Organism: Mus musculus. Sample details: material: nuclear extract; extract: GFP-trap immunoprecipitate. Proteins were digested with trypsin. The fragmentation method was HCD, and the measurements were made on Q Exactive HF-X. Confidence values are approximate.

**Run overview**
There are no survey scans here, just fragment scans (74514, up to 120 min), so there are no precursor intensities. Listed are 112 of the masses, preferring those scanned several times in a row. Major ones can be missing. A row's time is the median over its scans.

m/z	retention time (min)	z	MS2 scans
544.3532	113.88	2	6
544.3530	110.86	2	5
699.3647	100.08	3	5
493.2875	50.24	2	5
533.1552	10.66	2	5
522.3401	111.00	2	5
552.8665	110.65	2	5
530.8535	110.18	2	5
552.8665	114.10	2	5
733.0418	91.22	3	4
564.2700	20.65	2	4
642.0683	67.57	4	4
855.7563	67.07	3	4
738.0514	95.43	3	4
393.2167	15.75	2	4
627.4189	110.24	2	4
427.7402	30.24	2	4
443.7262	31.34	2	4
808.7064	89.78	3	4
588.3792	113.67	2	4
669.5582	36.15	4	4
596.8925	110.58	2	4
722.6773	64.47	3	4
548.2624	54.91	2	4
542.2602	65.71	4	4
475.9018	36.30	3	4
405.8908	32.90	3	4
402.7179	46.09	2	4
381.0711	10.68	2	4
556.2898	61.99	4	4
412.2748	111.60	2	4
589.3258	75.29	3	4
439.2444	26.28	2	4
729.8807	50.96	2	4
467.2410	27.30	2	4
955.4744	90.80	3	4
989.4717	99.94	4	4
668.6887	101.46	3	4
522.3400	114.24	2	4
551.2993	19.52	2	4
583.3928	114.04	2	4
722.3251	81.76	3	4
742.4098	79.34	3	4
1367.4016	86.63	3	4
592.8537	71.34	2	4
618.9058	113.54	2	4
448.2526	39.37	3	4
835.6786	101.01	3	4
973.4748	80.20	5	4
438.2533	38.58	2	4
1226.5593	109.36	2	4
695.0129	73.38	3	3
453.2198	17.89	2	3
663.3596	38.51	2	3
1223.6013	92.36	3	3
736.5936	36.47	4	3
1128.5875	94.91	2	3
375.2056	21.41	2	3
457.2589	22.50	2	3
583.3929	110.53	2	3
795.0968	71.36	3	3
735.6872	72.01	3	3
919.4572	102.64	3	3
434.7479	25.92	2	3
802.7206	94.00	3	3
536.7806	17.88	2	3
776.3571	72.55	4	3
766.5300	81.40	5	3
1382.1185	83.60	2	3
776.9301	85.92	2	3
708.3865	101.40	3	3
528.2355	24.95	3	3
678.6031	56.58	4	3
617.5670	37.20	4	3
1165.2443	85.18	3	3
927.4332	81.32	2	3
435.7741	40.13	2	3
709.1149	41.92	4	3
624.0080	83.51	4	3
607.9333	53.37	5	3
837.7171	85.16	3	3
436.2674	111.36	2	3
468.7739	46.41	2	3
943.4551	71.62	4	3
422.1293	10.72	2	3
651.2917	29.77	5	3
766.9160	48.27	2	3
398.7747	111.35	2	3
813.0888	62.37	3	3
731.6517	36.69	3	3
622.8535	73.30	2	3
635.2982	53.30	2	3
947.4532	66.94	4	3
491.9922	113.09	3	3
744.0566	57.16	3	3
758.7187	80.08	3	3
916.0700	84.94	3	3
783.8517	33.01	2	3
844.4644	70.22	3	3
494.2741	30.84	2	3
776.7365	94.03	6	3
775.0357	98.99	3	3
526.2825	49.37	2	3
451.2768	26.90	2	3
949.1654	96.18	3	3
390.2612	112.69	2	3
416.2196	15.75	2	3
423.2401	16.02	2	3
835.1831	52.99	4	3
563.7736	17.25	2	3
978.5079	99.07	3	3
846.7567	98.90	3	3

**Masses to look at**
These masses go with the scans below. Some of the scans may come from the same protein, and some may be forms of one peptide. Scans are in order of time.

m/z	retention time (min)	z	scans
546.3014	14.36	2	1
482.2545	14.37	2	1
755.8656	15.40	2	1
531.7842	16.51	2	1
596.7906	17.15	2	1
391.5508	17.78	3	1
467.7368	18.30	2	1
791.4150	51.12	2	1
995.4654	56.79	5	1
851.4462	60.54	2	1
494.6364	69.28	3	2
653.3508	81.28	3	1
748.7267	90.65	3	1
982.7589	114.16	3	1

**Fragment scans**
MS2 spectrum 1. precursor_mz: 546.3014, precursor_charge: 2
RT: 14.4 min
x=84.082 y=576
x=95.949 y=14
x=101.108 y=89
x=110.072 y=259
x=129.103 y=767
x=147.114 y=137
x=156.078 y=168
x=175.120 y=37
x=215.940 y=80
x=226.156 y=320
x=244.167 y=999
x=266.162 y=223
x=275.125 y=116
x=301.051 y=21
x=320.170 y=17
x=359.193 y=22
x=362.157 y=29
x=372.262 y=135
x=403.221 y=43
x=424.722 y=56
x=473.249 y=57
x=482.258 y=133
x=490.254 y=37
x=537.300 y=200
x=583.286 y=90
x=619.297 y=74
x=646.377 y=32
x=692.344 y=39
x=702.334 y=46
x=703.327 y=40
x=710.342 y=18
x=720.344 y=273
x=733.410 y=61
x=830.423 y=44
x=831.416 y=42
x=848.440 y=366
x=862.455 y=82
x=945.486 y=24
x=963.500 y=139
Peaks accounted for: immonium K-17 = 84.082, a1 = 101.108, immonium H = 110.072, y1-18 = 129.103, y1 = 147.114, y2-18 = 226.156, y2 = 244.167, internal HK = 266.162, internal HH = 275.125, b3 = 359.193, internal SHH = 362.157, y3 = 372.262, internal HHK = 403.221, b7^2 = 424.722, b8^2 = 473.249, y8^2 = 482.258, internal SHHK = 490.254, parent-18^2 = 537.300, b5 = 583.286, y5 = 646.377, a6 = 692.344, b6-18 = 702.334, b6-17 = 703.327, b6 = 720.344, y6 = 733.410, b7-18 = 830.423, b7-17 = 831.416, b7 = 848.440, y7 = 862.455, b8 = 945.486, y8 = 963.500
Proposed peptide: KTESHHKPK
Confidence: 0.99
Protein: Histone H2A type 1-F (Hist1h2af, Q8CGP5)

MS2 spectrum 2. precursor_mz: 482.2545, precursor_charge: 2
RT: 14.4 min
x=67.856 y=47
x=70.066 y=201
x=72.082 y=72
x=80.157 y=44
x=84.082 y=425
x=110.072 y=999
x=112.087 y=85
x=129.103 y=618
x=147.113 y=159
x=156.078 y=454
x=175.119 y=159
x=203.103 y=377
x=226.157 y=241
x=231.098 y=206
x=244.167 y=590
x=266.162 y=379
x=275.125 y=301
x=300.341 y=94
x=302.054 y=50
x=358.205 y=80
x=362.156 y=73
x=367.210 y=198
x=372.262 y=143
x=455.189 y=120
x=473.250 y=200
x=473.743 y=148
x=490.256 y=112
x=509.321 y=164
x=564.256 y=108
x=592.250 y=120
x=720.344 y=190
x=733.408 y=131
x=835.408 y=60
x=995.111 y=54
Relative to scan 1, the neutral mass is about 128.09 Da lighter. Shared peaks include scan 1's y1, y2, y3 and y6. Moved by the same mass: scan 1's b3 to 231.098 (b2 here), b5 to 455.189 (b4 here), b6 to 592.250 (b5 here), b7 to 720.344 (b6 here).
Peaks accounted for: immonium P = 70.066, immonium K-17 = 84.082, immonium H = 110.072, y1-18 = 129.103, y1 = 147.113, a2 = 203.103, y2-18 = 226.157, b2 = 231.098, y2 = 244.167, internal HK = 266.162, internal HH = 275.125, y6-18^2 = 358.205, internal SHH = 362.156, y6^2 = 367.210, y3 = 372.262, b4 = 455.189, parent-18^2 = 473.250, parent-17^2 = 473.743, internal SHHK = 490.256, y4 = 509.321, a5 = 564.256, b5 = 592.250, b6 = 720.344, y6 = 733.408
Proposed peptide: TESHHKPK
Confidence: 0.99
Protein: Histone H2A type 1-F (Hist1h2af, Q8CGP5)

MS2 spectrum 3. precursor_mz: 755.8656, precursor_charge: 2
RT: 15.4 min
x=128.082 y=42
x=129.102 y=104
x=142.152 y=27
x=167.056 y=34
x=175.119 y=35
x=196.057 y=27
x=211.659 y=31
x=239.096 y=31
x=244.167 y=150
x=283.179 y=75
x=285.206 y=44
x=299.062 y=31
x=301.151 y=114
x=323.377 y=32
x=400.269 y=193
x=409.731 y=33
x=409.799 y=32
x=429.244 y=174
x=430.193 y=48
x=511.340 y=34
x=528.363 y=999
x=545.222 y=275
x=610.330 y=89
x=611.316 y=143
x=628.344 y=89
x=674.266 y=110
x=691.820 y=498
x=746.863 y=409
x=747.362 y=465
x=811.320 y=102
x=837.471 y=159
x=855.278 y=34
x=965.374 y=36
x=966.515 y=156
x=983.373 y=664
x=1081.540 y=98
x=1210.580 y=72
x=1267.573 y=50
Peaks accounted for: y1-18 = 129.102, y2 = 244.167, internal KR = 285.206, b3 = 301.151, y3 = 400.269, b4 = 430.193, y4-17 = 511.340, y4 = 528.363, b5 = 545.222, b6 = 674.266, y12^2 = 691.820, parent-18^2 = 746.863, parent-17^2 = 747.362, b7 = 811.320, y7 = 837.471, y8 = 966.515, b9 = 983.373, y9 = 1081.540, y10 = 1210.580, b11 = 1267.573
Proposed peptide: KGDEDEHGDKRPK
Confidence: 0.99
Protein: Probable ATP-dependent RNA helicase DDX23 (Ddx23, D3Z0M9)

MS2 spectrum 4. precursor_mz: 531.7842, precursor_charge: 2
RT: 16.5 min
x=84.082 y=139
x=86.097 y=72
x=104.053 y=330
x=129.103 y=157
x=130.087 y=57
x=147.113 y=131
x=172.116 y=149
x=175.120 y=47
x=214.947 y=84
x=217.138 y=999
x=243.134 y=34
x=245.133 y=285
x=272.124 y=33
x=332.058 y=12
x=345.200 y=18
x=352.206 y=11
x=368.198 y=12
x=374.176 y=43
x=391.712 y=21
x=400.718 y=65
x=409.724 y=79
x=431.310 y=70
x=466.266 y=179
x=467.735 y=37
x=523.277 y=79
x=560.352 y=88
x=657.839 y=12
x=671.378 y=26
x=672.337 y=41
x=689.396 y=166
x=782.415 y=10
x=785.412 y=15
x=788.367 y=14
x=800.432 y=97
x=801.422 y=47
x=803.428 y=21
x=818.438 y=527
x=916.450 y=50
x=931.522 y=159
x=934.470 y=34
Peaks accounted for: immonium K-17 = 84.082, immonium L/I = 86.097, immonium M = 104.053, y1-18 = 129.103, y1-17 = 130.087, y1 = 147.113, a2 = 217.138, internal LE = 243.134, b2 = 245.133, y5^2 = 345.200, b3 = 374.176, y6-18^2 = 400.718, y6^2 = 409.724, y3 = 431.310, y7^2 = 466.266, parent-17^2 = 523.277, y4 = 560.352, y5-18 = 671.378, y5 = 689.396, b6 = 788.367, y6-18 = 800.432, y6 = 818.438, b7 = 916.450, y7 = 931.522
Proposed peptide: MLEEERKK
Confidence: 0.99
Protein: Probable ATP-dependent RNA helicase DDX23 (Ddx23, D3Z0M9)

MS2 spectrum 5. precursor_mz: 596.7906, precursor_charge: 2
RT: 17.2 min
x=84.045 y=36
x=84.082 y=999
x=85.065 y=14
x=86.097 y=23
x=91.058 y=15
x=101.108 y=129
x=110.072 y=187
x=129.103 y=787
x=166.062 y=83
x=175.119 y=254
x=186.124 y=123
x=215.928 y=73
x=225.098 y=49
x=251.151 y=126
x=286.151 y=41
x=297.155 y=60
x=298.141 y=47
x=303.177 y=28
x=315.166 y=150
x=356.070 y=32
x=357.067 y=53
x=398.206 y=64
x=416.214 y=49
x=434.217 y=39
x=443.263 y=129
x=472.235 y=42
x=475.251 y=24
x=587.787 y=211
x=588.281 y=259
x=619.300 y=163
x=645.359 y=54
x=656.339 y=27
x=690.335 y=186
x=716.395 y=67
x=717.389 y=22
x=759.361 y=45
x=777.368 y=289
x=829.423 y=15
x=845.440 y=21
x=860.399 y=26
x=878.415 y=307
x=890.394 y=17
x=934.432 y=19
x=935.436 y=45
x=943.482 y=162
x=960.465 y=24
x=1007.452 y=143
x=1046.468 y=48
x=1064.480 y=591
Peaks accounted for: immonium E-18 = 84.045, immonium K-17 = 84.082, a1 = 101.108, y1 = 175.119, b2 = 186.124, y2-17 = 286.151, b3-18 = 297.155, b3-17 = 298.141, y2 = 303.177, b3 = 315.166, b4-18 = 398.206, b4 = 416.214, y3 = 434.217, parent-18^2 = 587.787, parent-17^2 = 588.281, y5 = 619.300, y6 = 690.335, b8 = 759.361, y7 = 777.368, y8-18 = 860.399, y8 = 878.415, b9 = 890.394, y9 = 1007.452, y10-18 = 1046.468, y10 = 1064.480
Proposed peptide: KGETSAANMQR
Confidence: 0.99
Protein: DNA ligase (Lig1, Q3U4X8)
Probably co-isolated: RKQNETADEATTPQAK, charge 3, m/z 596.63; its peaks: y4 = 443.263, y6 = 645.359, y7 = 716.395, y8 = 845.440, y9 = 960.465

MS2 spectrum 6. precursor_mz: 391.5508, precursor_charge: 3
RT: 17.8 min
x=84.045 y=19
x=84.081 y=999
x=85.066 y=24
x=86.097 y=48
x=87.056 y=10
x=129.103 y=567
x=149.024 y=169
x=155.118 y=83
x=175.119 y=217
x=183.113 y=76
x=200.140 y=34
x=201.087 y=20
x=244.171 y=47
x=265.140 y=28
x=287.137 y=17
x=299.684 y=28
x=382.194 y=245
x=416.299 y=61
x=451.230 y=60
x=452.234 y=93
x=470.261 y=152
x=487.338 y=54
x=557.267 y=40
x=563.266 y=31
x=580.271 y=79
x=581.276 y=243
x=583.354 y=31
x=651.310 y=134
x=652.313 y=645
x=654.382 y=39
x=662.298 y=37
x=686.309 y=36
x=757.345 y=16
Peaks accounted for: immonium E-18 = 84.045, immonium K-17 = 84.081, immonium L/I = 86.097, y1 = 175.119, y3-17^2 = 200.140, b2 = 201.087, y4^2 = 244.171, y5-18^2 = 299.684, y3 = 416.299, y4 = 487.338, b5 = 557.267, b6 = 686.309, b7 = 757.345
Proposed peptide: AEREAEALKR
Confidence: 0.90
Protein: Probable ATP-dependent RNA helicase DDX23 (Ddx23, D3Z0M9)

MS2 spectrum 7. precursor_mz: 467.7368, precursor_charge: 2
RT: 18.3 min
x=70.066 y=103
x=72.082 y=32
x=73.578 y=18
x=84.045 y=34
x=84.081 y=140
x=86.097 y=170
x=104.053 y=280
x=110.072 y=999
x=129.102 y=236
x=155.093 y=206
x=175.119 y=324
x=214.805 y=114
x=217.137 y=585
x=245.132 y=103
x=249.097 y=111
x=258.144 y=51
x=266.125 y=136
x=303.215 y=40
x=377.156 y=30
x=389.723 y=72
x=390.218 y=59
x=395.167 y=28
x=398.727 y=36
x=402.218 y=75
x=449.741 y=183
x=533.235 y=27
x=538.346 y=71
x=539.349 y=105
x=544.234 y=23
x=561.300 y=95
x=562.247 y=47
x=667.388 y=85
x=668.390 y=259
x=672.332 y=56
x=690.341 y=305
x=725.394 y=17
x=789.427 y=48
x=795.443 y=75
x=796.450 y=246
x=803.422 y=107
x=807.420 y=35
Against scan 4, the neutral mass is about 128.09 Da lighter. Shared peaks include that scan's b2. Moved by the same mass, divided by the ion's charge: scan 4's y3 to 303.215 (y2 here), y5 to 561.300 (y4 here), y6 to 690.341 (y5 here), y7 to 803.422 (y6 here), y7^2 to 402.218 (y6^2 here).
Peaks accounted for: immonium E-18 = 84.045, immonium K-17 = 84.081, immonium L/I = 86.097, immonium M = 104.053, y1-18 = 129.102, a2 = 217.137, b2 = 245.132, y2 = 303.215, y6^2 = 402.218, internal EEER = 544.234, y4 = 561.300, y5-18 = 672.332, y5 = 690.341, y6 = 803.422
Proposed peptide: MLEEERK
Confidence: 0.95
Protein: Probable ATP-dependent RNA helicase DDX23 (Ddx23, D3Z0M9)
Probably co-isolated: HQEHILR, charge 2, m/z 466.76; its peaks: y1 = 175.119, b2 = 266.125, b3 = 395.167, y4 = 538.346, y5 = 667.388, y6 = 795.443

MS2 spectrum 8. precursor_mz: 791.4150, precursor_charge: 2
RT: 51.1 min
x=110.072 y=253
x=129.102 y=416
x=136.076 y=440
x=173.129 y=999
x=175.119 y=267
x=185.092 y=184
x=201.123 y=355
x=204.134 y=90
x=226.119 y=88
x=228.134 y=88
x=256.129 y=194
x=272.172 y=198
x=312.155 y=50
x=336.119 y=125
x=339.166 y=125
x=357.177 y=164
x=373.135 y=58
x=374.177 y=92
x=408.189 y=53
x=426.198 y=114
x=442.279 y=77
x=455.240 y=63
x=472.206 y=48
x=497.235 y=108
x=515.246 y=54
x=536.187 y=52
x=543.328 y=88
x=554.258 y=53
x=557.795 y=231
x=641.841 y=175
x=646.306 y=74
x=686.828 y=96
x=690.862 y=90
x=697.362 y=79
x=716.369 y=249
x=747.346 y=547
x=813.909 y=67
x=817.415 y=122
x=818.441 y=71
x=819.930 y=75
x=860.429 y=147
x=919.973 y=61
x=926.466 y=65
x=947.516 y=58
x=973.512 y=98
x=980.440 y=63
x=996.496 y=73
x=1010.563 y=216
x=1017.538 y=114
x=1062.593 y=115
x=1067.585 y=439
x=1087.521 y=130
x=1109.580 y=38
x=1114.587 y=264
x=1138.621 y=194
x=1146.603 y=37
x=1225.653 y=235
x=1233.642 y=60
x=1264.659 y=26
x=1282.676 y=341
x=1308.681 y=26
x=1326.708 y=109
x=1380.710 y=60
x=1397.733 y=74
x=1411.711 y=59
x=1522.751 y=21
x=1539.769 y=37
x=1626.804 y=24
Peaks accounted for: y1 = 175.119, b2 = 185.092, internal AGP = 226.119, a3 = 228.134, b3 = 256.129, y2 = 272.172, b4-18 = 339.166, b4 = 357.177, b5-18 = 426.198, y4 = 442.279, b6-18 = 497.235, b6 = 515.246, y5 = 543.328, b7-18 = 554.258, y14-17^2 = 690.862, y9 = 1010.563, y10 = 1067.585, y11 = 1138.621, y12 = 1225.653, y13-18 = 1308.681, y13 = 1326.708, y14-17 = 1380.710, y14 = 1397.733
Proposed peptide: SPATSAGPEQLTGLPR
Confidence: 0.99
Protein: Mex3 RNA binding family member A (Mex3a, G3UYU0)
Probably co-isolated: SIYGDAEVQEPAPSLTPSRGDGK, charge 3, m/z 792.05; its peaks: b2 = 201.123, y2 = 204.134, y7 = 716.369, y8 = 817.415, y10 = 1017.538, y11 = 1114.587, y13 = 1282.676, y14 = 1411.711, y15 = 1539.769

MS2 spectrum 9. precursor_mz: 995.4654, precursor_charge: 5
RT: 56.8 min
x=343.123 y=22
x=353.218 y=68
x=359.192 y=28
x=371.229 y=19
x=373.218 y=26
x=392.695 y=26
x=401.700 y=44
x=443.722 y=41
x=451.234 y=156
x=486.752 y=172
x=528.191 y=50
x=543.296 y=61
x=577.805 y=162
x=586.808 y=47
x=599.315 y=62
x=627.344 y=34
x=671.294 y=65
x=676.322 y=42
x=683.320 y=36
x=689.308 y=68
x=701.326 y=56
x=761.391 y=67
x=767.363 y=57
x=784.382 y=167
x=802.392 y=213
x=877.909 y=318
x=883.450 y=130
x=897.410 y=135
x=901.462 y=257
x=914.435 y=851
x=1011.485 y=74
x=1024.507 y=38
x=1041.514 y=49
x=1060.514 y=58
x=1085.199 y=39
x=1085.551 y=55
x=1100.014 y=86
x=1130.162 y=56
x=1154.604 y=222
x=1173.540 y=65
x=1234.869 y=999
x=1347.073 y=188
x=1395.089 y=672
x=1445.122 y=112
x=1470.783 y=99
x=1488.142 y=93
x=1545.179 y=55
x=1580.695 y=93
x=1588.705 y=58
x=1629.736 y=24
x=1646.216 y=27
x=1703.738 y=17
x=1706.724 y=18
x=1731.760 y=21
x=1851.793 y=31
Peaks accounted for: none
Proposed peptide: unidentified

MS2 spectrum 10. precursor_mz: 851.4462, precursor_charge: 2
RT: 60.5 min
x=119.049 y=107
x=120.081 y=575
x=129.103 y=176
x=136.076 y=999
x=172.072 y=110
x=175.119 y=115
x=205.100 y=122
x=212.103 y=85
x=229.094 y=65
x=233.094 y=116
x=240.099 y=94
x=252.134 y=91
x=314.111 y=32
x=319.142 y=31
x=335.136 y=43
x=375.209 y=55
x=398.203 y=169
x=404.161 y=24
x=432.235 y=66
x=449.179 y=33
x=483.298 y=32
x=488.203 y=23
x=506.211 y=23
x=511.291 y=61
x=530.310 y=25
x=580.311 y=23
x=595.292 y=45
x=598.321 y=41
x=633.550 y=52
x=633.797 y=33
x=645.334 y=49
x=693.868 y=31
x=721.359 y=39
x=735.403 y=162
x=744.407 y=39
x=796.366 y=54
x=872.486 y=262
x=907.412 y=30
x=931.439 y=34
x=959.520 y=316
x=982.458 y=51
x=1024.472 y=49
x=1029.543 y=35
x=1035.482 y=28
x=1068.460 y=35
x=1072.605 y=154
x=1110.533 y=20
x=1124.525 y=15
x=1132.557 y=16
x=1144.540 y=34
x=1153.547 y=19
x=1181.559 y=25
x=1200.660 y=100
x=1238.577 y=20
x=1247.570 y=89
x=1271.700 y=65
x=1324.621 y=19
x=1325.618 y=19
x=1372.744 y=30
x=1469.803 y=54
Peaks accounted for: y1 = 175.119, a2 = 205.100, b2 = 233.094, internal PTAQ = 398.203, internal PTAQL = 511.291, internal PTAQLS = 598.321, y14^2 = 735.403, y8 = 872.486, y9 = 959.520, y10 = 1072.605, y11 = 1200.660, y12 = 1271.700, y13 = 1372.744, y14 = 1469.803
Proposed peptide: TMPTAQLSPTEISAVR
Confidence: 0.99
Protein: Nucleolar protein 4-like (Nol4l, Q6DIB4)

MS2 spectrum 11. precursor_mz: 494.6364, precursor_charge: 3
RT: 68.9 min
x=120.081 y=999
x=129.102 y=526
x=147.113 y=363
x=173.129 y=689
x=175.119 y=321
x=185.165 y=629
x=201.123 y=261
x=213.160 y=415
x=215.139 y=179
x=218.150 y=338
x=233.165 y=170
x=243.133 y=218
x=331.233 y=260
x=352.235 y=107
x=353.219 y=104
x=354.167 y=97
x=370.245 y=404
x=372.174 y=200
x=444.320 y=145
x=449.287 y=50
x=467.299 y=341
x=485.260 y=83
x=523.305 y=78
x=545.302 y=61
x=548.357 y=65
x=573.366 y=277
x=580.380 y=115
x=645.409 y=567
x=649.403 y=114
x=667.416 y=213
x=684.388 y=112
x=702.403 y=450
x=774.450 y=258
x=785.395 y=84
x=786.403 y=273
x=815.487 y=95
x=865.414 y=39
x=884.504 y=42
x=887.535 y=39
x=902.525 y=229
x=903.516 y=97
Peaks accounted for: y1-18 = 129.102, y1 = 147.113, y2-17 = 201.123, y2 = 218.150, y3 = 331.233, b3-18 = 352.235, b3-17 = 353.219, internal LEE-18 = 354.167, b3 = 370.245, internal LEE = 372.174, y4 = 444.320, b4-18 = 449.287, b4 = 467.299, internal LEEL = 485.260, y5 = 573.366, b5 = 580.380, b6-18 = 649.403, b6 = 667.416, y6-18 = 684.388, y6 = 702.403, y7 = 815.487, y8-18 = 884.504, y8 = 902.525
Proposed peptide: KIQPLSLEELLAK
Confidence: 0.99
Protein: Probable ATP-dependent RNA helicase DDX23 (Ddx23, D3Z0M9)

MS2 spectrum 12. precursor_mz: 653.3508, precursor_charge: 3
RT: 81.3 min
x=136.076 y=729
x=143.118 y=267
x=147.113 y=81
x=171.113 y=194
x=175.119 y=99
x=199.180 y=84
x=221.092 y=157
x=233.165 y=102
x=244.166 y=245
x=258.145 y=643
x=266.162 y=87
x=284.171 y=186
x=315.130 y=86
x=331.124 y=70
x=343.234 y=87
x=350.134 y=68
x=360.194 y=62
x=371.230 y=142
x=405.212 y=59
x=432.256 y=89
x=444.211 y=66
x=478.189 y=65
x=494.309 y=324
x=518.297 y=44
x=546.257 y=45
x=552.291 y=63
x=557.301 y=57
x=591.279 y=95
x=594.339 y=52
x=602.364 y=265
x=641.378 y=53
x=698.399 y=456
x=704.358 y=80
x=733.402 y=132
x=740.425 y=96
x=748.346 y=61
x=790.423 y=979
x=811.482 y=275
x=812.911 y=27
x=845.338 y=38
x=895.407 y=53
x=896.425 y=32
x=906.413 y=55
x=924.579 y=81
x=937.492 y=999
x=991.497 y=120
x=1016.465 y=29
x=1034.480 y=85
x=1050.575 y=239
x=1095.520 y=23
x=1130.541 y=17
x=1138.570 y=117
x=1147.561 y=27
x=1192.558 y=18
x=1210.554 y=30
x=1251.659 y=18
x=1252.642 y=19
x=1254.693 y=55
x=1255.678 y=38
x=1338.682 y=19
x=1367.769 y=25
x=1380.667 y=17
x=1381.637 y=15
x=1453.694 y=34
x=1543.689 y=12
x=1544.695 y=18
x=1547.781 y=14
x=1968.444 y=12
Peaks accounted for: immonium Y = 136.076, y1 = 147.113, b2 = 221.092, y2-18 = 266.162, y2 = 284.171, internal GEQ = 315.130, internal SDQ = 331.124, b3 = 350.134, internal LSDQ = 444.211, b4 = 478.189, y4 = 494.309, y9-17^2 = 518.297, b5 = 591.279, y5 = 641.378, y6 = 698.399, b6 = 704.358, y7 = 811.482, b8 = 906.413, b9-18 = 1016.465, b9 = 1034.480, b10-17 = 1130.541, b10 = 1147.561, y11 = 1254.693, y12 = 1367.769
Proposed peptide: YGEQLLSDQLLGFPLHK
Confidence: 0.99
Protein: Neurite extension and migration factor (Nexmif, Q5DTT1)

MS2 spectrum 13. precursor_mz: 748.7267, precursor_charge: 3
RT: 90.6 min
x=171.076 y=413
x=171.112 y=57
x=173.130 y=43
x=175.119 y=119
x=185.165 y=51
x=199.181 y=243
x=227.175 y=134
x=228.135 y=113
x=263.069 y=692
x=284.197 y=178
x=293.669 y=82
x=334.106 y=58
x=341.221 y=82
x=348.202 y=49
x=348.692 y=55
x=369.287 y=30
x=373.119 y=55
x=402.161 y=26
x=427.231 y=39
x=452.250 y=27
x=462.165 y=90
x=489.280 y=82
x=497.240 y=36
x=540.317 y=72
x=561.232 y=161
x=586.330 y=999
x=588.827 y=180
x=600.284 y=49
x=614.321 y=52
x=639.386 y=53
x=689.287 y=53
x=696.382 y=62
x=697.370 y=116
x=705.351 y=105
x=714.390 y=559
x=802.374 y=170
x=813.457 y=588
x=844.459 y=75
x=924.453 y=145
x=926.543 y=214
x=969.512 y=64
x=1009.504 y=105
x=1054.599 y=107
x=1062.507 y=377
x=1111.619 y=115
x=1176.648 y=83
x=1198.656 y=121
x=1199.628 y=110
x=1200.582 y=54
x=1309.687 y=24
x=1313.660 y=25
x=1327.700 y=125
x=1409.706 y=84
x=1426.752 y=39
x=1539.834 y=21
Peaks accounted for: y1 = 175.119, a2 = 199.181, b2 = 227.175, b3 = 284.197, y10^2 = 600.284, y12^2 = 705.351, y16^2 = 924.453, y18^2 = 1009.504, y9 = 1062.507, y12 = 1409.706
Proposed peptide: LLGLSGFFPLHPMMITNAER
Confidence: 0.90
Protein: Small ribosomal subunit protein bS16m (Mrps16, Q9CPX7)

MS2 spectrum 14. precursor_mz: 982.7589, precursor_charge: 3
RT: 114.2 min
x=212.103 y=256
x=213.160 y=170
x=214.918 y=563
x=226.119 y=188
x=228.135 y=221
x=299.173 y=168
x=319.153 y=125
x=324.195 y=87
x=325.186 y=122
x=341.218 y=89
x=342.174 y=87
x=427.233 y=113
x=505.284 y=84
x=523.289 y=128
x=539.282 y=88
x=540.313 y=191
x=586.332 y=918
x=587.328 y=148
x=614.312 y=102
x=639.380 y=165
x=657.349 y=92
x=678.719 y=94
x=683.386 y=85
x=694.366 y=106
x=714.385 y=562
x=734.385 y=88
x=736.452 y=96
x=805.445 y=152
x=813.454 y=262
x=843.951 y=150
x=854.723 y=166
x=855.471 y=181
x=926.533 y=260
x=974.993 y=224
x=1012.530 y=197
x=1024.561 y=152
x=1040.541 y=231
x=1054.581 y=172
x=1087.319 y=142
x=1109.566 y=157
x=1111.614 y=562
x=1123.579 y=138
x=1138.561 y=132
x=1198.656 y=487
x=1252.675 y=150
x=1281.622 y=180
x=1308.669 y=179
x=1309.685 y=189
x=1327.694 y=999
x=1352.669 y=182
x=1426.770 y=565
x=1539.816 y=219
Peaks accounted for: none
Proposed peptide: not identified

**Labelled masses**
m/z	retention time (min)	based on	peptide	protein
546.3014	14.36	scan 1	KTESHHKPK	Hist1h2af
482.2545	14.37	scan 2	TESHHKPK	Hist1h2af
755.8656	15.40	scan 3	KGDEDEHGDKRPK	Ddx23
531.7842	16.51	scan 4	MLEEERKK	Ddx23
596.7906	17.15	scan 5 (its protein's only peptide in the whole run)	KGETSAANMQR	Lig1 (rests on one peptide)
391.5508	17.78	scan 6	AEREAEALKR	Ddx23
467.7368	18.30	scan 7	MLEEERK	Ddx23
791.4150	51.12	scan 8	SPATSAGPEQLTGLPR	Mex3a
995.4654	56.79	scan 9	not assigned	-
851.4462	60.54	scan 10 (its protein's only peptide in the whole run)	TMPTAQLSPTEISAVR	Nol4l (rests on one peptide)
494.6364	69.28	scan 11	KIQPLSLEELLAK	Ddx23
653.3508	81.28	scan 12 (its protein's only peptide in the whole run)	YGEQLLSDQLLGFPLHK	Nexmif (rests on one peptide)
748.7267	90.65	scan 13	LLGLSGFFPLHPMMITNAER	Mrps16
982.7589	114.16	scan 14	not assigned	-

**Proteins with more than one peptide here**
- Scans 1 and 2: 2 peptides of Histone H2A type 1-F (Hist1h2af, Q8CGP5). These scans cover residues 120-128 of its 130 residues.
- Scans 3, 4, 6, 7 and 11: 5 peptides of Probable ATP-dependent RNA helicase DDX23 (Ddx23, D3Z0M9). These scans cover residues 125-149, 166-175 and 186-193 of its 819 residues.